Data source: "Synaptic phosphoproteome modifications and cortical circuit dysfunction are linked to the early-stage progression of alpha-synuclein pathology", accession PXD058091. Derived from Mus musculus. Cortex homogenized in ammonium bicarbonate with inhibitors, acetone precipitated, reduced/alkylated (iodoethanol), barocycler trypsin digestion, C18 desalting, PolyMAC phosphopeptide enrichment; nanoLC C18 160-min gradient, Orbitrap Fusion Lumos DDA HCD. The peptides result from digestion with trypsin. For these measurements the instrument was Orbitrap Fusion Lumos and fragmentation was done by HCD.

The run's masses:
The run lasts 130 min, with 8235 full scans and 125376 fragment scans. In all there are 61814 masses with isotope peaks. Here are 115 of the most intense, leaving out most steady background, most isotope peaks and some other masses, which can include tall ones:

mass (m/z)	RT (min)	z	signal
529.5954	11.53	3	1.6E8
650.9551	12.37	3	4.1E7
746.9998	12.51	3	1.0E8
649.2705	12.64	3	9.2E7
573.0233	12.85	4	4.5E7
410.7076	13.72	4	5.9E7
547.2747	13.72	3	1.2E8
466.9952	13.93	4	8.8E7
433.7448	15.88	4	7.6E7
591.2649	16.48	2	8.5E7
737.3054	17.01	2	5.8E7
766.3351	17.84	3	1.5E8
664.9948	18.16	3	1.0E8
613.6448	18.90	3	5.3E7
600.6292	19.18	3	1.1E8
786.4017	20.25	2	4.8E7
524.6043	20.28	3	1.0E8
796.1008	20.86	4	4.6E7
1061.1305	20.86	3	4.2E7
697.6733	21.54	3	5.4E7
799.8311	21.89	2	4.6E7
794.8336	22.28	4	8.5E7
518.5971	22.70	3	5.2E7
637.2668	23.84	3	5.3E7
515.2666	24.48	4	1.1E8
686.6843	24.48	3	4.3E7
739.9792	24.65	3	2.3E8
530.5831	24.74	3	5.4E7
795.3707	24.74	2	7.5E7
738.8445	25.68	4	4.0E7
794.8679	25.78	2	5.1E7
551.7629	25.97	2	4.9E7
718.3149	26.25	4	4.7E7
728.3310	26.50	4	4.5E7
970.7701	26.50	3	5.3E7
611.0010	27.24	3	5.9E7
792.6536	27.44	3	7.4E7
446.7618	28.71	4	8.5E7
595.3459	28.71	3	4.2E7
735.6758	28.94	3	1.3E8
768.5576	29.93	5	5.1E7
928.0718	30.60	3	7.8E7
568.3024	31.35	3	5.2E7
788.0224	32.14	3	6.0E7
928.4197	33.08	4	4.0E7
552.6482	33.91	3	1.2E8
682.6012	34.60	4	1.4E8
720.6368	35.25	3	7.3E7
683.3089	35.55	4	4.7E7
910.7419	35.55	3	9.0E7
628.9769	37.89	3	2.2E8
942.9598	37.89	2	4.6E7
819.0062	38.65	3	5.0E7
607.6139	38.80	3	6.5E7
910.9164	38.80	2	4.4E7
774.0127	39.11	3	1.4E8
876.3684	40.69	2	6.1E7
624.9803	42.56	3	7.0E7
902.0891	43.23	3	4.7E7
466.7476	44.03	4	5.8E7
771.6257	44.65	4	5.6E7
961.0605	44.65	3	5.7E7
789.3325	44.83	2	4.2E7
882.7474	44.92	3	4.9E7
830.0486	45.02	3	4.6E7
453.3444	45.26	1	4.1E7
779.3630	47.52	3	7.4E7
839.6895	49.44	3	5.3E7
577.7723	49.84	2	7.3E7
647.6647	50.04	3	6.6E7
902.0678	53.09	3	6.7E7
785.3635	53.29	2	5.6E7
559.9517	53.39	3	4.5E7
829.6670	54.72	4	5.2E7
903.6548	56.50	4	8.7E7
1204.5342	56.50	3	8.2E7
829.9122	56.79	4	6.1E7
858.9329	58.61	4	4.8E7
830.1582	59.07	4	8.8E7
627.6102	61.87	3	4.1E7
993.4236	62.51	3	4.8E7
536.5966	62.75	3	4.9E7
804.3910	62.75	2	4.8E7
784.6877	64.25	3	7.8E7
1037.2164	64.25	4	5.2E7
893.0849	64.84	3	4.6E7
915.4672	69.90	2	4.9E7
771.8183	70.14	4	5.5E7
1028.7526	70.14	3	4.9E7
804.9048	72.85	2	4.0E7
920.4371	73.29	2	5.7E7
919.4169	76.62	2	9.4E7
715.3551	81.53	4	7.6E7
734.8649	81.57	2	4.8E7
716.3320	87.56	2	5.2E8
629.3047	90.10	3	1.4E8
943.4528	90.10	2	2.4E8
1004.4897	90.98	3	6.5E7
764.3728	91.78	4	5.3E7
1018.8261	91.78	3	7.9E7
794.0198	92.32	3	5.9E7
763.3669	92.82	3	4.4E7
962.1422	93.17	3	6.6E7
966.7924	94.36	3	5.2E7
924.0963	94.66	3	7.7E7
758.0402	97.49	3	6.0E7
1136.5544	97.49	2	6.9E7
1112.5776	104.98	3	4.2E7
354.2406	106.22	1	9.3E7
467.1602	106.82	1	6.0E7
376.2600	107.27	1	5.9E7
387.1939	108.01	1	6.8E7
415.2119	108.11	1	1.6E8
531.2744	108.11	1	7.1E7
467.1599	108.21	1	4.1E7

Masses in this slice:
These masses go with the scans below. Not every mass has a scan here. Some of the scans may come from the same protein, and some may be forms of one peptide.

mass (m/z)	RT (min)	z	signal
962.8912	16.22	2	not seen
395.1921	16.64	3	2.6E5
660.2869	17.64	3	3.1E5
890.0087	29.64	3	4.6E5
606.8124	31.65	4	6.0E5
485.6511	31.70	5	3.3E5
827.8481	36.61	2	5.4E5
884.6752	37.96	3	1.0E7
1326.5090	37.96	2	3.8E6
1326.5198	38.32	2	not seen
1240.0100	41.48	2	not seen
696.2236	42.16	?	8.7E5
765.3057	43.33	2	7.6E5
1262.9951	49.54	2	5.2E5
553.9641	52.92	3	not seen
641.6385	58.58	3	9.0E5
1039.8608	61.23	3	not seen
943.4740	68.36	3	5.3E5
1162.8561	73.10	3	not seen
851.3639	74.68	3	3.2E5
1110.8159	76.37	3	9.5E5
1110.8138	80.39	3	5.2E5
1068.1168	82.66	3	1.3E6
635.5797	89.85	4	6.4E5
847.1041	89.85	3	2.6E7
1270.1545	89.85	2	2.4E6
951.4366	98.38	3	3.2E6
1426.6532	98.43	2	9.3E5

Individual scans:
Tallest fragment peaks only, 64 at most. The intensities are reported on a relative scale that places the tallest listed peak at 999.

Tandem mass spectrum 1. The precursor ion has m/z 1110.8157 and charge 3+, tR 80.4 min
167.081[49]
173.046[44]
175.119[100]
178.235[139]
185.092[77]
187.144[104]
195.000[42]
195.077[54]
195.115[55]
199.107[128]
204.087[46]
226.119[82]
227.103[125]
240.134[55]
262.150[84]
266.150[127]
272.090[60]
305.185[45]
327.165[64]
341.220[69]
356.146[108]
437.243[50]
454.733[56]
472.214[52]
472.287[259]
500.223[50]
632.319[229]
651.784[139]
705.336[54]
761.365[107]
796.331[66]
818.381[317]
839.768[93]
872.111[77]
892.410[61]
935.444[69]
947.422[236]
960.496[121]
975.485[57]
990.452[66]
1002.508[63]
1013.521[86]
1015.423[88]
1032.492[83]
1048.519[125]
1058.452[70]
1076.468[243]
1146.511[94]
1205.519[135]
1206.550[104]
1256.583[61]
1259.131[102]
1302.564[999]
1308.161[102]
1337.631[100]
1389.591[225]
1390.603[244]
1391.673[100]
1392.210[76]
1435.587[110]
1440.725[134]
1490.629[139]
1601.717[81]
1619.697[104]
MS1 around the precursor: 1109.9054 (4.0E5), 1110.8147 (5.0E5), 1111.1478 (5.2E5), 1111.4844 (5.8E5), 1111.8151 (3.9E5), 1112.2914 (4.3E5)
Possible peptides:
1. KISS[+79.9663]ESFSSLSSDYLETSPEEEGEC[+57.0215]PLSR (prob. 25%)
2. KISSES[+79.9663]FSSLSSDYLETSPEEEGEC[+57.0215]PLSR (prob. 25%)
3. KIS[+79.9663]SESFSSLSSDYLETSPEEEGEC[+57.0215]PLSR (prob. 25%)
4. KISSESFS[+79.9663]SLSSDYLETSPEEEGEC[+57.0215]PLSR (prob. 10%)
Source protein: Guanylate cyclase soluble subunit alpha-2 (Gucy1a2, F8VQK3)
Marked peaks for the leading candidate: 167.081 [int(SP-H2O)]; 175.119 [y1]; 185.092 [int(SP)]; 199.107 [int(PE-CO)]; 227.103 [int(PE)]; 262.150 [y2]; 356.146 [int(PEE)]; 472.287 [y4]; 632.319 [y5]; 651.784 [y11(2+)]; 761.365 [y6]; 818.381 [y7]; 935.444 [b9-H3PO4]; 947.422 [y8]; 1015.423 [b9-H2O]; 1048.519 [b10-H3PO4]; 1058.452 [y9-H2O]; 1076.468 [y9]; 1146.511 [b10]; 1205.519 [y10]; 1302.564 [y11]; 1337.631 [b13-H3PO4]; 1389.591 [y12]; 1390.603 [y12 M+1]; 1435.587 [b13]; 1490.629 [y13]; 1619.697 [y14]

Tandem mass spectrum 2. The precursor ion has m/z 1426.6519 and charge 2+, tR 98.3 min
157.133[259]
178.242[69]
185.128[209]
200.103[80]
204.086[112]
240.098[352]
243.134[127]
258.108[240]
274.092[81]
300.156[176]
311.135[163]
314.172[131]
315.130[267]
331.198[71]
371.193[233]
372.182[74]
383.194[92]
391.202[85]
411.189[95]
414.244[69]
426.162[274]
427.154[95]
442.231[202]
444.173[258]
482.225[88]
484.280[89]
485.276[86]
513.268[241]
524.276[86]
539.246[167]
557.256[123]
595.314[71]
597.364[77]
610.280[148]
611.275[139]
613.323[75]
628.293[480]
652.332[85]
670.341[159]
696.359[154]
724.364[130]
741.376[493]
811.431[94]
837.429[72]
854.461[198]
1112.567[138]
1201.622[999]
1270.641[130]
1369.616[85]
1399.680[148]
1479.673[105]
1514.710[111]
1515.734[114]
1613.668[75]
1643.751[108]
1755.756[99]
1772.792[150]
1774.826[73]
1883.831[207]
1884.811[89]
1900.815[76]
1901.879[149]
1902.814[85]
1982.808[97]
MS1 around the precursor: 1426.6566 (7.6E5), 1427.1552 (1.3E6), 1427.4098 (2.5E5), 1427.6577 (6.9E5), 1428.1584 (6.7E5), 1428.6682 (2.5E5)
Possible peptides:
1. AIEQADLLQEEDES[+79.9663]PRSVLEEMGLA (prob. 98%)
Source protein: AP-1 complex subunit sigma-1A (Ap1s1, P61967)
Marked peaks: 157.133 [a2]; 185.128 [b2]; 200.103 [int(QA)]; 240.098 [int(EQ-H2O)]; 243.134 [int(IE)]; 258.108 [int(EQ)]; 300.156 [int(ADL)]; 314.172 [b3]; 315.130 [int(QAD)]; 371.193 [int(IEQ)]; 391.202 [y4]; 442.231 [b4]; 444.173 [int(EQAD)]; 484.280 [int(LLQE)]; 513.268 [b5]; 610.280 [b6-H2O]; 611.275 [b6-NH3]; 628.293 [b6]; 741.376 [b7]; 837.429 [b8-NH3]; 854.461 [b8]; 1201.622 [y11]; 1270.641 [y12-H3PO4]; 1399.680 [y13-H3PO4]; 1479.673 [y13-H2O]; 1514.710 [y14-H3PO4]; 1643.751 [y15-H3PO4]; 1772.792 [y16-H3PO4]

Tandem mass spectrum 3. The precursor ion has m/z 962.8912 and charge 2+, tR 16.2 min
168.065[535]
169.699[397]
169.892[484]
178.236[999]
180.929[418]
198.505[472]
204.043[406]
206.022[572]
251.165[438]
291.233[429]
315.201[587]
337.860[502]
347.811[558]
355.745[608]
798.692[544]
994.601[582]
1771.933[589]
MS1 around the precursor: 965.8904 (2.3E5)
Possible peptides: none found

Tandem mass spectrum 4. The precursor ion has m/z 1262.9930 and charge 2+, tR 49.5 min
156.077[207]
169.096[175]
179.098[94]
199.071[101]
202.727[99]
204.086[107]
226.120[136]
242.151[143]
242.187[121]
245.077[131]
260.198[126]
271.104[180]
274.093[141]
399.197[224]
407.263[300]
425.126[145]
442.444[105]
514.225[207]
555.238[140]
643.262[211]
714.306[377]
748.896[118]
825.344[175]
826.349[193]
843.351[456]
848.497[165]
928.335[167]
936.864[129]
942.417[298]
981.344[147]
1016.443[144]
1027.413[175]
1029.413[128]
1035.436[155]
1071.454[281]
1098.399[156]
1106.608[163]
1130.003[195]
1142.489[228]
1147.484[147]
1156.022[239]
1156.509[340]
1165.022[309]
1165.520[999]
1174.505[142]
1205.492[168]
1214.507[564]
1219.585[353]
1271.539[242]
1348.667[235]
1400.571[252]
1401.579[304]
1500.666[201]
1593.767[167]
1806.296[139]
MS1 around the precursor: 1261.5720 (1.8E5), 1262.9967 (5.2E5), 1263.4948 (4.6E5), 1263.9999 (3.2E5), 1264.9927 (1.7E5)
Possible peptides:
1. AGLEDS[+79.9663]EEDVEEAEVEAEDKDH (prob. 99%)
Source protein: Tubulin beta-1 chain (Tubb1, A2AQ07)
Marked peaks: 156.077 [y1]; 242.151 [b3]; 271.104 [y2]; 399.197 [y3]; 514.225 [y4]; 555.238 [b6-H3PO4]; 643.262 [y5]; 714.306 [y6]; 825.344 [y7-H2O]; 843.351 [y7]; 928.335 [b9-H3PO4]; 942.417 [y8]; 1027.413 [b10-H3PO4]; 1071.454 [y9]; 1142.489 [y10]; 1271.539 [y11]; 1400.571 [y12]; 1401.579 [y12 M+1]

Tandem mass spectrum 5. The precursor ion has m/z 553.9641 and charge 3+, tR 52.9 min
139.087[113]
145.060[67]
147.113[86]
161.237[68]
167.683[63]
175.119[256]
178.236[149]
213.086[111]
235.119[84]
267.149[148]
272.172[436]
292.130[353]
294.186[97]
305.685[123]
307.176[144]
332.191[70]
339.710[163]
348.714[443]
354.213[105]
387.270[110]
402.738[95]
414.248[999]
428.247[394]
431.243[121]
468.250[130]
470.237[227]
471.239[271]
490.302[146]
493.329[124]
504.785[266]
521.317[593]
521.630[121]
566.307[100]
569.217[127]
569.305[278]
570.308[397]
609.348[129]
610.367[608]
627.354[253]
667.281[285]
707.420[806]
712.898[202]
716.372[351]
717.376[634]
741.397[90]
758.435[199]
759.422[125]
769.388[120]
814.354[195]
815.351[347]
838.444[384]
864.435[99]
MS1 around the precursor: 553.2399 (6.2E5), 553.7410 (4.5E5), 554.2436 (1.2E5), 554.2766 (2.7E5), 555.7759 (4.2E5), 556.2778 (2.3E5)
Possible peptides:
1. RPGPLPAS[+79.9663]PPPQLPR (prob. 90%)
Source protein: Homeobox protein cut-like 1 (Cux1, P53564)
Marked peaks: 175.119 [y1]; 272.172 [y2]; 305.685 [y5(2+)]; 354.213 [y6(2+)]; 402.738 [y7(2+)]; 428.247 [b9-H3PO4(2+)]; 521.317 [b5]; 610.367 [y5]; 707.420 [y6]; 758.435 [b8-H3PO4]

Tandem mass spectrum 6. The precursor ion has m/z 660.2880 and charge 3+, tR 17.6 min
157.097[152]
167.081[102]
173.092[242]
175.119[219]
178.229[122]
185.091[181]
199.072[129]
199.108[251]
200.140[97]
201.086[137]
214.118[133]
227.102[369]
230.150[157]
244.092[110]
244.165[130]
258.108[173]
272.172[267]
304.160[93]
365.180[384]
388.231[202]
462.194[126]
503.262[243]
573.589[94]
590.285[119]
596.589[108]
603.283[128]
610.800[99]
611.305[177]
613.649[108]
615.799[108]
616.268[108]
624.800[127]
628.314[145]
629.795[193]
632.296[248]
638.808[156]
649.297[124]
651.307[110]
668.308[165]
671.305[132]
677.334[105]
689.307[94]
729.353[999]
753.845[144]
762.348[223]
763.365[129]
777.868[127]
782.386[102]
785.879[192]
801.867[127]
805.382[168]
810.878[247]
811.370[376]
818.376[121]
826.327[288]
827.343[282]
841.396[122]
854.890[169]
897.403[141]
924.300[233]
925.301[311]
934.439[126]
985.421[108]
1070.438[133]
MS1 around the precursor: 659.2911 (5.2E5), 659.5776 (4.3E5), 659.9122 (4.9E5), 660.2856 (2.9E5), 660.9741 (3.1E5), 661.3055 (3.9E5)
Possible peptides:
1. TASPSTSS[+79.9663]IDSTTDSRER selected as M+1 (prob. 65%)
2. TASPSTS[+79.9663]SIDSTTDSRER selected as M+1 (prob. 20%)
Source protein: Arf-GAP with coiled-coil, ANK repeat and PH domain-containing protein (Acap3, Q6NXL5)
Marked peaks for the leading candidate: 173.092 [b2]; 175.119 [y1]; 304.160 [y2]; 590.285 [y10(2+)]; 624.800 [y11-H3PO4(2+)]; 632.296 [b7]; 668.308 [y12-H3PO4(2+)]; 762.348 [y14-H3PO4(2+)]; 763.365 [y6]; 810.878 [y15-H3PO4(2+)]; 934.439 [y8-NH3]

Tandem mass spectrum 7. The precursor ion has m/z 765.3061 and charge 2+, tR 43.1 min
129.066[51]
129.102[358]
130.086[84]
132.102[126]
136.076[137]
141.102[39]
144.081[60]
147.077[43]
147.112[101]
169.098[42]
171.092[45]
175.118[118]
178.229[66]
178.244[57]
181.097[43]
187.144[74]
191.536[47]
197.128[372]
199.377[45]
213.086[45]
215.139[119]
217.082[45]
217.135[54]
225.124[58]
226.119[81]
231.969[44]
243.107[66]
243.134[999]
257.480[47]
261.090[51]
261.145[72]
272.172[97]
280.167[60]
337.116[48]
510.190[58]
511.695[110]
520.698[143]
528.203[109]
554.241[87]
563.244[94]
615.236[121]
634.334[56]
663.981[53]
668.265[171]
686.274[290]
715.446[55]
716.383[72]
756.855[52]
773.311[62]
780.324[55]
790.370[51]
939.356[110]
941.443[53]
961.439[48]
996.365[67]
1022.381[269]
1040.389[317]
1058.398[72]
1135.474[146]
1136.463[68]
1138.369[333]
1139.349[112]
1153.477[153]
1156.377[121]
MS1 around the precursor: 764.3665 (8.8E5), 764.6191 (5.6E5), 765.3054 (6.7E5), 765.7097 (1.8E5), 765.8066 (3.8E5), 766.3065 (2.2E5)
Possible peptides:
1. SSESHSASS[+79.9663]DTIEL (prob. 80%)
2. SSESHSAS[+79.9663]SDTIEL (prob. 15%)
Source protein: Proline-rich transmembrane protein 3 (Prrt3, Q6PE13)
Marked peaks for the leading candidate: 132.102 [y1]; 147.077 [a2]; 243.134 [y2-H2O]; 261.145 [y2]; 510.190 [b5-H2O]; 528.203 [b5]; 615.236 [b6]; 668.265 [b7-H2O]; 686.274 [b7]; 773.311 [b8]; 1058.398 [b11-H3PO4]; 1138.369 [b11-H2O]; 1156.377 [b11]

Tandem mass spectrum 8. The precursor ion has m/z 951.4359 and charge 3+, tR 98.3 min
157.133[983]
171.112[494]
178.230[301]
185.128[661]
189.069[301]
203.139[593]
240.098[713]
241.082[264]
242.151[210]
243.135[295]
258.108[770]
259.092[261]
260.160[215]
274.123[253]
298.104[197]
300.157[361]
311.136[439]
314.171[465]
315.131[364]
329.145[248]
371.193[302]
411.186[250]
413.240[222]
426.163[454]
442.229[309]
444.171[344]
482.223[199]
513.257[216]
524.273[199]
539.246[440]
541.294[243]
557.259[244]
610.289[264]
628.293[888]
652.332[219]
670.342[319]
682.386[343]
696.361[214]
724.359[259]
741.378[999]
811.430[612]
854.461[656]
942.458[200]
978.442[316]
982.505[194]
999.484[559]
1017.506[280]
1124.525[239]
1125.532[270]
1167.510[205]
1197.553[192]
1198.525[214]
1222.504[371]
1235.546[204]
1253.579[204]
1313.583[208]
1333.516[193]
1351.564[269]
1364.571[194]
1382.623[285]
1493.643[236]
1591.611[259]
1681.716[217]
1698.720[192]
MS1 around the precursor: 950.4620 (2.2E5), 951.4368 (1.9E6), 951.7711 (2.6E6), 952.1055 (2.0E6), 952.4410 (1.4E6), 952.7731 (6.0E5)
The same neutral mass as scan 2, in a different charge state and at about the same time. Recurring here: that scan's b2, b3, b4, b6, b7 and b8.
Possible peptides:
1. AIEQADLLQEEDES[+79.9663]PRSVLEEMGLA (prob. 65%)
2. AIEQADLLQEEDESPRS[+79.9663]VLEEMGLA (prob. 25%)
Source protein: AP-1 complex subunit sigma-1A (Ap1s1, P61967)
Marked peaks for the leading candidate: 157.133 [a2]; 185.128 [b2]; 203.139 [y2]; 242.151 [y3-H2O]; 260.160 [y3]; 300.157 [int(ADL)]; 311.136 [int(EQA-H2O)]; 314.171 [b3]; 315.131 [int(QAD)]; 329.145 [int(EQA)]; 371.193 [int(IEQ)]; 413.240 [int(ADLL)]; 442.229 [b4]; 444.171 [int(EQAD)]; 610.289 [b6-H2O]; 628.293 [b6]; 682.386 [int(PRSVLE)]; 741.378 [b7]; 854.461 [b8]; 1382.623 [y24-NH3(2+)]

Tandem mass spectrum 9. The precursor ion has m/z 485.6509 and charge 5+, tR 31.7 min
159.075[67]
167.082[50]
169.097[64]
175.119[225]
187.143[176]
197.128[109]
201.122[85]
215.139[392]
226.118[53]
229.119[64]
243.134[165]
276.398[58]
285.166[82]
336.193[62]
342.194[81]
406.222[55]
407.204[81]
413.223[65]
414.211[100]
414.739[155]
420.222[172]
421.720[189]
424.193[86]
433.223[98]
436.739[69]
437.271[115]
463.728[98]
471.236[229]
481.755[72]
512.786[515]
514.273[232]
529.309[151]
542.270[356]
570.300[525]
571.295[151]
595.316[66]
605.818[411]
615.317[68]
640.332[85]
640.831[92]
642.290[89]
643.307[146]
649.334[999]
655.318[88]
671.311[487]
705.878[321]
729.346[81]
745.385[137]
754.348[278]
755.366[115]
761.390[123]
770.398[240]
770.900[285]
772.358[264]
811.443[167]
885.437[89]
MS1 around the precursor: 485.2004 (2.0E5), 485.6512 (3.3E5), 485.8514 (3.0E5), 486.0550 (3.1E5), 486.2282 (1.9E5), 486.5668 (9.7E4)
Possible peptides:
1. RQEGAETLELSADGRPVTTHTR (prob. 99%)
Source protein: Vesicular glutamate transporter 1 (Slc17a7, Q3TXX4)
Marked peaks: 159.075 [int(SA)]; 175.119 [y1]; 187.143 [int(TL-CO)]; 197.128 [int(PV)]; 201.122 [int(LS)]; 215.139 [int(TL)]; 243.134 [int(LE)]; 285.166 [b2]; 342.194 [y9(3+)]; 406.222 [y7(2+)]; 413.223 [y3]; 414.211 [b3]; 433.223 [y12(3+)]; 471.236 [b4]; 512.786 [y9(2+)]; 514.273 [y4]; 542.270 [b5]; 570.300 [y10(2+)]; 605.818 [y11(2+)]; 615.317 [y5]; 640.332 [y12-H2O(2+)]; 640.831 [y12-NH3(2+)]; 649.334 [y12(2+)]; 671.311 [b6]; 705.878 [y13(2+)]; 729.346 [b14(2+)]; 754.348 [b7-H2O]; 761.390 [y14-H2O(2+)]; 770.398 [y14(2+)]; 770.900 [y14(2+) M+1]; 772.358 [b7]; 811.443 [y7]; 885.437 [b8]

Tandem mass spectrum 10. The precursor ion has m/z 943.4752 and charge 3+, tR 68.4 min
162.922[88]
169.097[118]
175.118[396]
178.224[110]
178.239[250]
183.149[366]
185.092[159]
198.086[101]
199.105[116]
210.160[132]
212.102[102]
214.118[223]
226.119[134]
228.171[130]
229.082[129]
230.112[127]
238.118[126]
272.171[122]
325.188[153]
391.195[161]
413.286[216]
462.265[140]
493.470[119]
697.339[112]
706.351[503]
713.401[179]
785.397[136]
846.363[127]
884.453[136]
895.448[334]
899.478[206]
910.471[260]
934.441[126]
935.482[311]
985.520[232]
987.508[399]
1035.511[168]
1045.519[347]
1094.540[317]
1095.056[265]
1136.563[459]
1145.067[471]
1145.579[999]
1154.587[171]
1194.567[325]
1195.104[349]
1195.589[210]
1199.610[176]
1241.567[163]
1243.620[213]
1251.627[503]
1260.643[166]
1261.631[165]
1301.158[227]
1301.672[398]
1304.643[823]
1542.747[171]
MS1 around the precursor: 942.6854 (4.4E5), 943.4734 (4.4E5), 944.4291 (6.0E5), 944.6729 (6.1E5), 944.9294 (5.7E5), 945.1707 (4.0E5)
Possible peptides:
1. KVNVTVDYIRPAS[+79.9663]PATETVPAFSER selected as M+1 (prob. 99%)
Source protein: Staphylococcal nuclease domain-containing protein 1 (Snd1, Q78PY7)
Marked peaks: 169.097 [int(PA)]; 175.118 [y1]; 210.160 [b2-H2O]; 214.118 [int(VN)]; 228.171 [b2]; 325.188 [b3-NH3]; 391.195 [y3]; 706.351 [y6]; 713.401 [b13-H3PO4(2+)]; 910.471 [parent-H3PO4(3+)]; 987.508 [y18-H3PO4(2+)]; 1035.511 [y9]; 1094.540 [y20-H3PO4(2+)]; 1136.563 [y10]; 1145.067 [y21-H3PO4(2+)]; 1145.579 [b21(2+)]; 1243.620 [y22(2+)]; 1251.627 [y23-H3PO4(2+)]; 1301.158 [y24-H3PO4(2+)]; 1301.672 [y24-H3PO4(2+) M+1]; 1304.643 [y12]

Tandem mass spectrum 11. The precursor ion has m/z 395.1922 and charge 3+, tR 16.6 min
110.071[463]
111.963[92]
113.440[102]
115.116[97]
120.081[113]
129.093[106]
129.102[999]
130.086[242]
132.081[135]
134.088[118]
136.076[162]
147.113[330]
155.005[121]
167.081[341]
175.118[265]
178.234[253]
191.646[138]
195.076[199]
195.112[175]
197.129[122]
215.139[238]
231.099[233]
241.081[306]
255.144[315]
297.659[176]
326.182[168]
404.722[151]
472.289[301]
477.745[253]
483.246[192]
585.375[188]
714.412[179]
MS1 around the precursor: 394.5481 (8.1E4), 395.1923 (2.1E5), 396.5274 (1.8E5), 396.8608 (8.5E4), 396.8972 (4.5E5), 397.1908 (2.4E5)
Possible peptides: unassigned

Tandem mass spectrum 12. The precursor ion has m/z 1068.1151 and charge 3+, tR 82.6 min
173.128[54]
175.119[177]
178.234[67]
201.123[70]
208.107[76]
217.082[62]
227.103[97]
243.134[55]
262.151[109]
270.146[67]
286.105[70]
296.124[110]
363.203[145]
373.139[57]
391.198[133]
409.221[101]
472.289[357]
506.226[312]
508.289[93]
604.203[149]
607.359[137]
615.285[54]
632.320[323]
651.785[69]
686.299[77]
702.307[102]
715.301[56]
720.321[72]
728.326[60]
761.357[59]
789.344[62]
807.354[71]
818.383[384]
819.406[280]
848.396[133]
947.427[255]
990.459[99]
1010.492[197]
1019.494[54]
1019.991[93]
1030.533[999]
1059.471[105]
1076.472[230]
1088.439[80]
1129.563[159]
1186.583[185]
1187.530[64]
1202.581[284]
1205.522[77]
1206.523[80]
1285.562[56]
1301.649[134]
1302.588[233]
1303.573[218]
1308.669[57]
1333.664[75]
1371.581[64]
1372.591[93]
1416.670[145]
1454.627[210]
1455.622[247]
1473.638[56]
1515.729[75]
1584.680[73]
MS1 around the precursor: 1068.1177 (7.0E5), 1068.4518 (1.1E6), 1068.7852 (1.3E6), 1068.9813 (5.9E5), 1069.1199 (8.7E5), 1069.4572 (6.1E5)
Possible peptides:
1. ISSESFSSLSSDYLETS[+79.9663]PEEEGEC[+57.0215]PLSR (prob. 75%)
Source protein: Guanylate cyclase soluble subunit alpha-2 (Gucy1a2, F8VQK3), if the peptide is right
Marked peaks: 173.128 [a2]; 175.119 [y1]; 201.123 [b2]; 262.151 [y2]; 270.146 [b3-H2O]; 472.289 [y4]; 615.285 [y5-NH3]; 632.320 [y5]; 651.785 [y11(2+)]; 686.299 [y12-H3PO4(2+)]; 720.321 [b7-H2O]; 761.357 [y6]; 807.354 [b8-H2O]; 818.383 [y7]; 947.427 [y8]; 1076.472 [y9]; 1205.522 [y10]; 1206.523 [y10 M+1]; 1371.581 [y12-H3PO4]; 1372.591 [b13-H2O]
Probably co-isolated: ELGDDC[+57.0215]NFGPALGEVGEAMR (2+), giving 243.134 [b2]; 848.396 [y8]; 1129.563 [y11]; 1186.583 [y12]; 1333.664 [y13]

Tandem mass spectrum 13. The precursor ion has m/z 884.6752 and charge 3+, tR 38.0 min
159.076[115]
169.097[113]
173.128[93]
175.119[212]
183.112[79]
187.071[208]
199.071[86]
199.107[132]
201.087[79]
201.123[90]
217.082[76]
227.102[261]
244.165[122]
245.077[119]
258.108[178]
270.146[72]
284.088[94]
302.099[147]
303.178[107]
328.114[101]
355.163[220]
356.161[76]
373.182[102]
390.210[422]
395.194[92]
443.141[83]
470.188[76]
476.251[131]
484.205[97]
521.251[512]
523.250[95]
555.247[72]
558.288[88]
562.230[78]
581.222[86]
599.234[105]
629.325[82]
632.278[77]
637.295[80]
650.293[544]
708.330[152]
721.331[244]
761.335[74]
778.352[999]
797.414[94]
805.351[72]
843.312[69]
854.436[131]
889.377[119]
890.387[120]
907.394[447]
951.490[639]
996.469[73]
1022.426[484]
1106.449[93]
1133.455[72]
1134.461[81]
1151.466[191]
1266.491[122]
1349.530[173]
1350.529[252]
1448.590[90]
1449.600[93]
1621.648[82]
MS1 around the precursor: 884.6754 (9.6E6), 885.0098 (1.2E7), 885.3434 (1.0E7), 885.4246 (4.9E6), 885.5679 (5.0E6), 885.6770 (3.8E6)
Possible peptides:
1. LSSNC[+57.0215]SGVEGDVT[+79.9663]DEDEGAEMSQR (prob. 99%)
Source protein: Inactive phospholipase C-like protein 2 (Plcl2, Q8K394)
Marked peaks: 159.076 [int(EG-CO)]; 173.128 [a2]; 175.119 [y1]; 183.112 [b2-H2O]; 187.071 [int(EG)]; 201.087 [int(AE)]; 201.123 [b2]; 217.082 [int(DE-CO)]; 245.077 [int(DE)]; 258.108 [int(EGA)]; 270.146 [b3-H2O]; 284.088 [int(EGD-H2O)]; 302.099 [int(EGD)]; 303.178 [y2]; 373.182 [y3-NH3]; 390.210 [y3]; 521.251 [y4]; 562.230 [b5]; 632.278 [y5-H2O]; 650.293 [y5]; 721.331 [y6]; 778.352 [y7]; 805.351 [b8]; 889.377 [y8-H2O]; 890.387 [y8-H2O M+1]; 907.394 [y8]; 1022.426 [y9]; 1106.449 [b11]; 1133.455 [y10-H2O]; 1134.461 [y10-H2O M+1]; 1151.466 [y10]; 1266.491 [y11]; 1349.530 [y12-H3PO4]; 1350.529 [y12-H3PO4 M+1]; 1448.590 [y13-H3PO4]; 1449.600 [y13-H3PO4 M+1]

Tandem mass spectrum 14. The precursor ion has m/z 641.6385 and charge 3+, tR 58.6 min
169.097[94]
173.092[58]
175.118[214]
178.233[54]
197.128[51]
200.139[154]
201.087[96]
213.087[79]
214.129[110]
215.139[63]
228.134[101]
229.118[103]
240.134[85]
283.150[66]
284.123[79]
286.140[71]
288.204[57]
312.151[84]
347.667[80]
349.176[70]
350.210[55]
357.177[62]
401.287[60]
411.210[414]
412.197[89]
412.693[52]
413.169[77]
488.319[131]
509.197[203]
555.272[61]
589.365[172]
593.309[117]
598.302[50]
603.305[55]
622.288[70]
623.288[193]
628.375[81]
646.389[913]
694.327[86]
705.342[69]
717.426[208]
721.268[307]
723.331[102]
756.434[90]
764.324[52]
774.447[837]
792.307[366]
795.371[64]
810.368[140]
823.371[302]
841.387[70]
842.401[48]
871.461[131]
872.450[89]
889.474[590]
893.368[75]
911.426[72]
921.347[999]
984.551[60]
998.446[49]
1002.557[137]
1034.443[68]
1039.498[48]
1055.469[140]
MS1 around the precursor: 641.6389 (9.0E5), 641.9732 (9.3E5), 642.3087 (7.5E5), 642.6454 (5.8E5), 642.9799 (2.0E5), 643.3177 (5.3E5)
Possible peptides:
1. RGS[+79.9663]QPDAELDGAGTSLLR (prob. 99%)
Source protein: Proline-rich transmembrane protein 3 (Prrt3, Q6PE13)
Marked peaks: 173.092 [int(AE-CO)]; 175.118 [y1]; 201.087 [int(AE)]; 213.087 [int(PD)]; 214.129 [b2]; 229.118 [int(LD)]; 283.150 [b3-H3PO4]; 284.123 [int(PDA)]; 286.140 [int(LDG)]; 288.204 [y2]; 312.151 [b6-H3PO4(2+)]; 347.667 [b7-H3PO4(2+)]; 350.210 [y7-H2O(2+)]; 357.177 [int(LDGA)]; 401.287 [y3]; 411.210 [b4-H3PO4]; 413.169 [int(PDAE)]; 488.319 [y4]; 589.365 [y5]; 593.309 [y12-NH3(2+)]; 623.288 [b6-H3PO4]; 628.375 [y6-H2O]; 646.389 [y6]; 694.327 [b7-H3PO4]; 717.426 [y7]; 721.268 [b6]; 756.434 [y8-H2O]; 774.447 [y8]; 792.307 [b7]; 823.371 [b8-H3PO4]; 871.461 [y9-H2O]; 872.450 [y9-NH3]; 889.474 [y9]; 921.347 [b8]; 984.551 [y10-H2O]; 1002.557 [y10]

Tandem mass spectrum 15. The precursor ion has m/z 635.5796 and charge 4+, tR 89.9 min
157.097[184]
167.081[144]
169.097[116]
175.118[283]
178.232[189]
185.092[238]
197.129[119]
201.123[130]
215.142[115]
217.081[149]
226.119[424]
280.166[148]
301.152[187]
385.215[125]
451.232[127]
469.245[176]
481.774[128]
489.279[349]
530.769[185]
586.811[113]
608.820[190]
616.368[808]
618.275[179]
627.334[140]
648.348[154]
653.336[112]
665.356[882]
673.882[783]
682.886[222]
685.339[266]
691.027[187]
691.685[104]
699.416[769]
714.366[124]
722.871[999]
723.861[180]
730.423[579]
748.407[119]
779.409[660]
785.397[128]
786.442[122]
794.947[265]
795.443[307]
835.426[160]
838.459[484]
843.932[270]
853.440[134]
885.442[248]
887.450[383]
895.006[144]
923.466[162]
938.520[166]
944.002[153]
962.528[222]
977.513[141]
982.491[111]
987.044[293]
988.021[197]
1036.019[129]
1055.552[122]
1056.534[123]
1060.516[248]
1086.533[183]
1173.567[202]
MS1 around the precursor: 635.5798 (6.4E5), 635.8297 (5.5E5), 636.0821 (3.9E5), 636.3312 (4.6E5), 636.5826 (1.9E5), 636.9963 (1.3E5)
Possible peptides:
1. GSVGPAPSLSELDLRPPS[+79.9663]PINLSR (prob. 99%)
Source protein: Proline-rich transmembrane protein 3 (Prrt3, Q6PE13)
Marked peaks: 157.097 [int(VG)]; 167.081 [int(PS-H2O)]; 169.097 [int(PA)]; 175.118 [y1]; 185.092 [int(PS)]; 201.123 [int(SL)]; 217.081 [int(SE)]; 226.119 [b3-H2O]; 301.152 [b4]; 451.232 [b6-H2O]; 469.245 [b6]; 481.774 [y9-H3PO4(2+)]; 489.279 [y4]; 530.769 [y9(2+)]; 608.820 [y10(2+)]; 616.368 [y11-H3PO4(2+)]; 627.334 [int(PSLSEL)]; 653.336 [b8]; 665.356 [y11(2+)]; 673.882 [y12-H3PO4(2+)]; 691.027 [y18(3+)]; 699.416 [y6]; 714.366 [y12-NH3(2+)]; 722.871 [y12(2+)]; 730.423 [y13-H3PO4(2+)]; 748.407 [b9-H2O]; 779.409 [y13(2+)]; 794.947 [y14-H3PO4(2+)]; 795.443 [y14-H3PO4(2+) M+1]; 835.426 [b10-H2O]; 838.459 [y15-H3PO4(2+)]; 843.932 [y14(2+)]; 853.440 [b10]; 887.450 [y15(2+)]; 895.006 [y16-H3PO4(2+)]; 938.520 [y17-H3PO4(2+)]; 944.002 [y16(2+)]; 962.528 [y9-H3PO4]; 982.491 [b11]; 987.044 [y18-H3PO4(2+)]; 1036.019 [y18(2+)]; 1060.516 [y9]

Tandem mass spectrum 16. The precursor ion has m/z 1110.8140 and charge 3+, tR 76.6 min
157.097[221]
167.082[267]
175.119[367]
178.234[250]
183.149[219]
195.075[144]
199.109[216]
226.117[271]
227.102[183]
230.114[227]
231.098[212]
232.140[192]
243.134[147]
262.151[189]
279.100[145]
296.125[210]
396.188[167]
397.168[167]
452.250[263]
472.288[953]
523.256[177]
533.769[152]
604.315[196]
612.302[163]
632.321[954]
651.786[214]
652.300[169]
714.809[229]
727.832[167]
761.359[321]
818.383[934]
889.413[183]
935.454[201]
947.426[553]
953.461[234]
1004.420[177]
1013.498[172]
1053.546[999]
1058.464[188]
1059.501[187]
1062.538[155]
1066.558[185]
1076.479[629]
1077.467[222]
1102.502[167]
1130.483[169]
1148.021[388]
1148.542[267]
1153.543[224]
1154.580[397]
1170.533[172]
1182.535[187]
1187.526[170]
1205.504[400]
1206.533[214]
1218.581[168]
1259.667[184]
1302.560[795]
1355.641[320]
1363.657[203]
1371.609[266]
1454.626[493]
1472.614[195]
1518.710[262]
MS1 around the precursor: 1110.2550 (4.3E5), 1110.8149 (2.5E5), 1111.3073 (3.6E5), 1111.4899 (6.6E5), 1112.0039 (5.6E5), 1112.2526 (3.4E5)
Possible peptides:
1. KISSESFSSLSSDYLETS[+79.9663]PEEEGEC[+57.0215]PLSR (prob. 85%)
2. KISSESFSSLSSDYLET[+79.9663]SPEEEGEC[+57.0215]PLSR (prob. 15%)
Source protein: Guanylate cyclase soluble subunit alpha-2 (Gucy1a2, F8VQK3)
Marked peaks for the leading candidate: 175.119 [y1]; 199.109 [int(PE-CO)]; 227.102 [int(PE)]; 231.098 [int(ET)]; 243.134 [int(LE)]; 262.151 [y2]; 279.100 [int(DY)]; 472.288 [y4]; 533.769 [b10(2+)]; 612.302 [b12-NH3(2+)]; 632.321 [b6]; 651.786 [y11(2+)]; 761.359 [y6]; 818.383 [y7]; 935.454 [b9-H2O]; 947.426 [y8]; 953.461 [b9]; 1058.464 [y9-H2O]; 1066.558 [b10]; 1076.479 [y9]; 1205.504 [y10]; 1302.560 [y11]; 1355.641 [b13]; 1371.609 [y12-H3PO4]; 1472.614 [y13-H3PO4]; 1518.710 [b14]

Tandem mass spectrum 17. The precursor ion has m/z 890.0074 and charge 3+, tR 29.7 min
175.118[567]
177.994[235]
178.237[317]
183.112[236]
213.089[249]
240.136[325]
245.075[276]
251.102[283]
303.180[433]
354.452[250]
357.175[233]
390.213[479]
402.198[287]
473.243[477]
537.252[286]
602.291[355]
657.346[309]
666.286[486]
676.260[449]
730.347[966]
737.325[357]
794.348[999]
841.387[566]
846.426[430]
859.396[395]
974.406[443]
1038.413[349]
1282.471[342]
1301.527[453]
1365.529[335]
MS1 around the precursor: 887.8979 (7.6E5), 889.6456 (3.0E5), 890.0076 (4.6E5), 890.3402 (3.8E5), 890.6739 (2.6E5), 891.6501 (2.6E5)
Against scan 13, the neutral mass is about 16.00 Da heavier. The peaks in common include scan 13's y1, y2 and y3. Shifted by that mass: scan 13's y4 to 537.252, y5 to 666.286, y6 to 737.325, y7 to 794.348, y9 to 1038.413.
Possible peptides:
1. LSSNC[+57.0215]SGVEGDVT[+79.9663]DEDEGAEM[+15.9949]SQR (prob. 65%)
2. LSSNC[+57.0215]S[+79.9663]GVEGDVTDEDEGAEM[+15.9949]SQR (prob. 15%)
3. LS[+79.9663]SNC[+57.0215]SGVEGDVTDEDEGAEM[+15.9949]SQR (prob. 5%)
Source protein: Inactive phospholipase C-like protein 2 (Plcl2, Q8K394)
Marked peaks for the leading candidate: 175.118 [y1]; 183.112 [b2-H2O]; 245.075 [int(DE)]; 303.180 [y2]; 390.213 [y3]; 402.198 [b4]; 473.243 [y4-CH4SO]; 537.252 [y4]; 602.291 [y5-CH4SO]; 666.286 [y5]; 730.347 [y7-CH4SO]; 737.325 [y6]; 794.348 [y7]; 1038.413 [y9]; 1282.471 [y11]; 1365.529 [y12-H3PO4]

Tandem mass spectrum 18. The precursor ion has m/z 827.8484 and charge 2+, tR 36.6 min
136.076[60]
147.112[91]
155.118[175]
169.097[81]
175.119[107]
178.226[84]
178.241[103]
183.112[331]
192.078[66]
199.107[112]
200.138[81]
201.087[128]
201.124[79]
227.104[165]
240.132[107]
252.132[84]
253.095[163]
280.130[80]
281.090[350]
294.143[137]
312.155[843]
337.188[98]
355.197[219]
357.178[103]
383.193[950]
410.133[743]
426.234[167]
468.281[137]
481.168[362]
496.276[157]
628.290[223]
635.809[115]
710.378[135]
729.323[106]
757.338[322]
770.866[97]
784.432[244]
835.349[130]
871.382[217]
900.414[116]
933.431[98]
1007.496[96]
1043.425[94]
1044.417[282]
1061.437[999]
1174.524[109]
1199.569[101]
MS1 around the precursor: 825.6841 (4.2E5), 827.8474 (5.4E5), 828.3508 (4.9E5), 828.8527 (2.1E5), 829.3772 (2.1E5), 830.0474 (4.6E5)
Possible peptides:
1. S[+79.9663]LEAIPEKASDENGD (prob. 90%)
Source protein: Inactive phospholipase C-like protein 2 (Plcl2, Q8K394)
Marked peaks: 183.112 [b2-H3PO4]; 199.107 [int(PE-CO)]; 200.138 [int(KA)]; 201.087 [int(EA)]; 227.104 [int(PE)]; 253.095 [a2]; 281.090 [b2]; 312.155 [b3-H3PO4]; 337.188 [int(PEK-H2O)]; 355.197 [int(PEK)]; 383.193 [b4-H3PO4]; 410.133 [b3]; 426.234 [int(PEKA)]; 468.281 [int(IPEK)]; 481.168 [b4]; 496.276 [b5-H3PO4]; 628.290 [int(PEKASD)]; 835.349 [y8]; 1043.425 [y10-H2O]; 1044.417 [y10-NH3]; 1061.437 [y10]; 1174.524 [y11]

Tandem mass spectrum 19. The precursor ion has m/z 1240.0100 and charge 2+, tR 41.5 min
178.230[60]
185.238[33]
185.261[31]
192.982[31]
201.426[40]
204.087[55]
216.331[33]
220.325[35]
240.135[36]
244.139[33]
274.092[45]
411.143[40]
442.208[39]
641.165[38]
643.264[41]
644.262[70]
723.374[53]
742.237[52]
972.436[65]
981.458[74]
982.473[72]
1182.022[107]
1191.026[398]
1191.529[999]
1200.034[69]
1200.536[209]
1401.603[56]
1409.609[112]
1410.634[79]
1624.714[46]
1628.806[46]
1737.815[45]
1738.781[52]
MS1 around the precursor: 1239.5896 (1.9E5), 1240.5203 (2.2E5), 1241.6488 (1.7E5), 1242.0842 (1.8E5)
Possible peptides:
1. SRS[+79.9663]ESDLSQPESDEEGYALSGR (prob. 65%)
2. SRSES[+79.9663]DLSQPESDEEGYALSGR (prob. 10%)
3. S[+79.9663]RSESDLSQPESDEEGYALSGR (prob. 10%)
Source protein: HECT-type E3 ubiquitin transferase (Herc1, E9PZP8)
Marked peaks for the leading candidate: 244.139 [b2]; 644.262 [b6-H3PO4]; 723.374 [y7]; 742.237 [b6]; 972.436 [b9-H3PO4]; 981.458 [y9]; 1191.026 [parent-H3PO4(2+)]; 1191.529 [parent-H3PO4(2+) M+1]; 1409.609 [y13]; 1624.714 [y15]

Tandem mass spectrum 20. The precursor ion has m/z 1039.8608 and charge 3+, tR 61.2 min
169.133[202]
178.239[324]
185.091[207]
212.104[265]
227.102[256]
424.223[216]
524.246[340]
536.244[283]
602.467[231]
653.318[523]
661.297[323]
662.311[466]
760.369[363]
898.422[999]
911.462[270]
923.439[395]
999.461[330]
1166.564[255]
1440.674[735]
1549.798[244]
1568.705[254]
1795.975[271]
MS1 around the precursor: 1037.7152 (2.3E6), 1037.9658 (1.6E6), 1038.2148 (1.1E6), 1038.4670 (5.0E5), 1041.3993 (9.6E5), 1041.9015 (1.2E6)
Possible peptides:
1. ALSDHHVYLEGTLLKPNMVTPGHAC[+57.0215]TQK (prob. 90%)
Source protein: Fructose-bisphosphate aldolase A (Aldoa, P05064)
Marked peaks: 212.104 [int(PN)]; 524.246 [b5]; 536.244 [y4]; 653.318 [b12-H2O(2+)]; 661.297 [b6]; 662.311 [b12(2+)]; 760.369 [b7]; 898.422 [y8]; 923.439 [b8]; 999.461 [y9]; 1440.674 [y13]; 1549.798 [b14]

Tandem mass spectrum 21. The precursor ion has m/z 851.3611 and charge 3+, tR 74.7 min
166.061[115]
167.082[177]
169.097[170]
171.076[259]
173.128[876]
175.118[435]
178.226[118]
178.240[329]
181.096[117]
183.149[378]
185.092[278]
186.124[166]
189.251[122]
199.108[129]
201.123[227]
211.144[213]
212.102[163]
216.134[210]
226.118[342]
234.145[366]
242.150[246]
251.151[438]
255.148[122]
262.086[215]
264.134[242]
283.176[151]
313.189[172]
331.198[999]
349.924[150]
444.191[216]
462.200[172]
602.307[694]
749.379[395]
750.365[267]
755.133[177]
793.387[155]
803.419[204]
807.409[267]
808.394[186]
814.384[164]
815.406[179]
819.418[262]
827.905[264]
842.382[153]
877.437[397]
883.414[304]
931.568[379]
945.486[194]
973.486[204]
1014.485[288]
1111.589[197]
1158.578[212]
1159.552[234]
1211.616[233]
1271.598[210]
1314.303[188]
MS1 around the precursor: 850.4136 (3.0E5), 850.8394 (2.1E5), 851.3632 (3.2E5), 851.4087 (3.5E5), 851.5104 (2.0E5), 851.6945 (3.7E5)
Possible peptides:
1. SIC[+57.0215]TLQITDTT[+79.9663]GS[+79.9663]HQFPAMQR (prob. 15%)
2. SIC[+57.0215]TLQITDT[+79.9663]TGS[+79.9663]HQFPAMQR (prob. 15%)
3. SIC[+57.0215]TLQITDT[+79.9663]T[+79.9663]GSHQFPAMQR (prob. 15%)
4. SIC[+57.0215]TLQIT[+79.9663]DT[+79.9663]TGSHQFPAMQR (prob. 15%)
Source protein: GTP-binding protein Di-Ras2 (Diras2, Q5PR73), if the peptide is right
Marked peaks for the leading candidate: 173.128 [a2]; 175.118 [y1]; 201.123 [b2]; 444.191 [b4-H2O]; 462.200 [b4]; 602.307 [y5]; 749.379 [y6]; 877.437 [y7]; 1014.485 [y8]

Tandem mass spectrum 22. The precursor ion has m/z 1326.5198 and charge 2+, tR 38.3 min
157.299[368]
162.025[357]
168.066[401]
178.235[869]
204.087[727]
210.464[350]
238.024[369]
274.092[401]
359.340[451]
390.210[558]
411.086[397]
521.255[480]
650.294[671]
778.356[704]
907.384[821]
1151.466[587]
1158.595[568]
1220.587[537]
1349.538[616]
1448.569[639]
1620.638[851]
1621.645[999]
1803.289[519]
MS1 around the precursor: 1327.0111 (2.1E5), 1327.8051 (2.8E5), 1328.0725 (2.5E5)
The same neutral mass as scan 13, in a different charge state and at about the same time. Shared peaks include scan 13's y3, y4, y5, y7, y8 and y10.
Possible peptides:
1. LSSNC[+57.0215]SGVEGDVT[+79.9663]DEDEGAEMSQR (prob. 90%)
Source protein: Inactive phospholipase C-like protein 2 (Plcl2, Q8K394)
Marked peaks: 390.210 [y3]; 521.255 [y4]; 650.294 [y5]; 778.356 [y7]; 907.384 [y8]; 1151.466 [y10]; 1349.538 [y12-H3PO4]; 1620.638 [y15-H3PO4]; 1621.645 [y15-H3PO4 M+1]

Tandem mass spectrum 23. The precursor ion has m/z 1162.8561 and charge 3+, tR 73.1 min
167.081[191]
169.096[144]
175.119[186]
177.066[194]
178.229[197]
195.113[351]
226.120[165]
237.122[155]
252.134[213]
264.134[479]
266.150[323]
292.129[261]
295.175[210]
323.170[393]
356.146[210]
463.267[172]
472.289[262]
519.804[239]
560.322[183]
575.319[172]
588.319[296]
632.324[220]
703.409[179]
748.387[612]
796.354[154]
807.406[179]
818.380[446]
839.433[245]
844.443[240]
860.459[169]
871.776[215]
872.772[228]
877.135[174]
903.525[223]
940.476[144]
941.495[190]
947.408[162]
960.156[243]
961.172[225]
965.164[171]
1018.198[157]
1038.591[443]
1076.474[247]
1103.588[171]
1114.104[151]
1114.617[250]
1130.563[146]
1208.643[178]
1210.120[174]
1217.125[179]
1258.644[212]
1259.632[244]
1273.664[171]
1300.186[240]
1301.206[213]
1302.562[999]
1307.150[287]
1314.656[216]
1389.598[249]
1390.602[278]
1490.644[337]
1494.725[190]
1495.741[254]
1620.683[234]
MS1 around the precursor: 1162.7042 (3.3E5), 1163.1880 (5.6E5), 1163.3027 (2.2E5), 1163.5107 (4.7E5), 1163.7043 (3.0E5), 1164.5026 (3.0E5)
Possible peptides:
1. RKIS[+79.9663]SESFSSLSSDYLETSPEEEGEC[+57.0215]PLSR (prob. 20%)
2. RKISS[+79.9663]ESFSSLSSDYLETSPEEEGEC[+57.0215]PLSR (prob. 15%)
3. RKISSES[+79.9663]FSSLSSDYLETSPEEEGEC[+57.0215]PLSR (prob. 15%)
4. RKISSESFSS[+79.9663]LSSDYLETSPEEEGEC[+57.0215]PLSR (prob. 10%)
Source protein: Guanylate cyclase soluble subunit alpha-2 (Gucy1a2, F8VQK3), if the peptide is right
Marked peaks for the leading candidate: 175.119 [y1]; 356.146 [int(PEE)]; 472.289 [y4]; 632.324 [y5]; 796.354 [b14(2+)]; 818.380 [y7]; 1076.474 [y9]; 1302.562 [y11]; 1389.598 [y12]; 1390.602 [y12 M+1]; 1490.644 [y13]

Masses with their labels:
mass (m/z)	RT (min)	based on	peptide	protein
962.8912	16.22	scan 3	unknown	-
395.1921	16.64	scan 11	unknown	-
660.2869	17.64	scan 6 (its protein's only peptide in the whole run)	TASPSTSS[+79.9663]IDSTTDSRER selected as M+1 (site uncertain)	Acap3 (rests on one peptide)
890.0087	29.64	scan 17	LSSNC[+57.0215]SGVEGDVT[+79.9663]DEDEGAEM[+15.9949]SQR (site uncertain)	Plcl2
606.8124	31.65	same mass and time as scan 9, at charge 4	RQEGAETLELSADGRPVTTHTR	Slc17a7
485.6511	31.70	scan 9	RQEGAETLELSADGRPVTTHTR	Slc17a7
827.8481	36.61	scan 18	S[+79.9663]LEAIPEKASDENGD	Plcl2
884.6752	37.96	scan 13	LSSNC[+57.0215]SGVEGDVT[+79.9663]DEDEGAEMSQR	Plcl2
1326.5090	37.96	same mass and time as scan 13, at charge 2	LSSNC[+57.0215]SGVEGDVT[+79.9663]DEDEGAEMSQR	Plcl2
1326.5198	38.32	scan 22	LSSNC[+57.0215]SGVEGDVT[+79.9663]DEDEGAEMSQR	Plcl2
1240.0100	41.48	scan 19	SRS[+79.9663]ESDLSQPESDEEGYALSGR (site uncertain)	Herc1
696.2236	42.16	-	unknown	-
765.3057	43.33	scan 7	SSESHSASS[+79.9663]DTIEL (site uncertain)	Prrt3
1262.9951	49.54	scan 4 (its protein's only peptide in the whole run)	AGLEDS[+79.9663]EEDVEEAEVEAEDKDH	Tubb1 (rests on one peptide)
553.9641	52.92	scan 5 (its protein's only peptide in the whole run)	RPGPLPAS[+79.9663]PPPQLPR	Cux1 (rests on one peptide)
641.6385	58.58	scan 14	RGS[+79.9663]QPDAELDGAGTSLLR	Prrt3
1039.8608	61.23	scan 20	ALSDHHVYLEGTLLKPNMVTPGHAC[+57.0215]TQK	Aldoa
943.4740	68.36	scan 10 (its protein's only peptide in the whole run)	KVNVTVDYIRPAS[+79.9663]PATETVPAFSER selected as M+1	Snd1 (rests on one peptide)
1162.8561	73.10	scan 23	RKIS[+79.9663]SESFSSLSSDYLETSPEEEGEC[+57.0215]PLSR (only a guess)	Gucy1a2, if the peptide is right
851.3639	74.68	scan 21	SIC[+57.0215]TLQITDTT[+79.9663]GS[+79.9663]HQFPAMQR (only a guess)	Diras2, if the peptide is right
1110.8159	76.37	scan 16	KISSESFSSLSSDYLETS[+79.9663]PEEEGEC[+57.0215]PLSR (site uncertain)	Gucy1a2
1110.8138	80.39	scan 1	KISS[+79.9663]ESFSSLSSDYLETSPEEEGEC[+57.0215]PLSR (site uncertain)	Gucy1a2
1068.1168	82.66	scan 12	ISSESFSSLSSDYLETS[+79.9663]PEEEGEC[+57.0215]PLSR (uncertain)	Gucy1a2, if the peptide is right
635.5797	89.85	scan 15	GSVGPAPSLSELDLRPPS[+79.9663]PINLSR	Prrt3
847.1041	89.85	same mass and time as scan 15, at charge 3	GSVGPAPSLSELDLRPPS[+79.9663]PINLSR	Prrt3
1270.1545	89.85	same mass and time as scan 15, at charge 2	GSVGPAPSLSELDLRPPS[+79.9663]PINLSR	Prrt3
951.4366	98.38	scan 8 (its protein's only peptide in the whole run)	AIEQADLLQEEDES[+79.9663]PRSVLEEMGLA (site uncertain)	Ap1s1 (rests on one peptide)
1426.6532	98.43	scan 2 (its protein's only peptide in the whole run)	AIEQADLLQEEDES[+79.9663]PRSVLEEMGLA	Ap1s1 (rests on one peptide)

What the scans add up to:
- Scans 7, 14 and 15: 3 peptides of Proline-rich transmembrane protein 3 (Prrt3, Q6PE13). These scans cover residues 782-805, 843-860 and 958-971 of its 971 residues.
- Scans 13, 17, 18 and 22: 2 peptides of Inactive phospholipase C-like protein 2 (Plcl2, Q8K394). These scans cover residues 573-596 and 1114-1128 of its 1128 residues.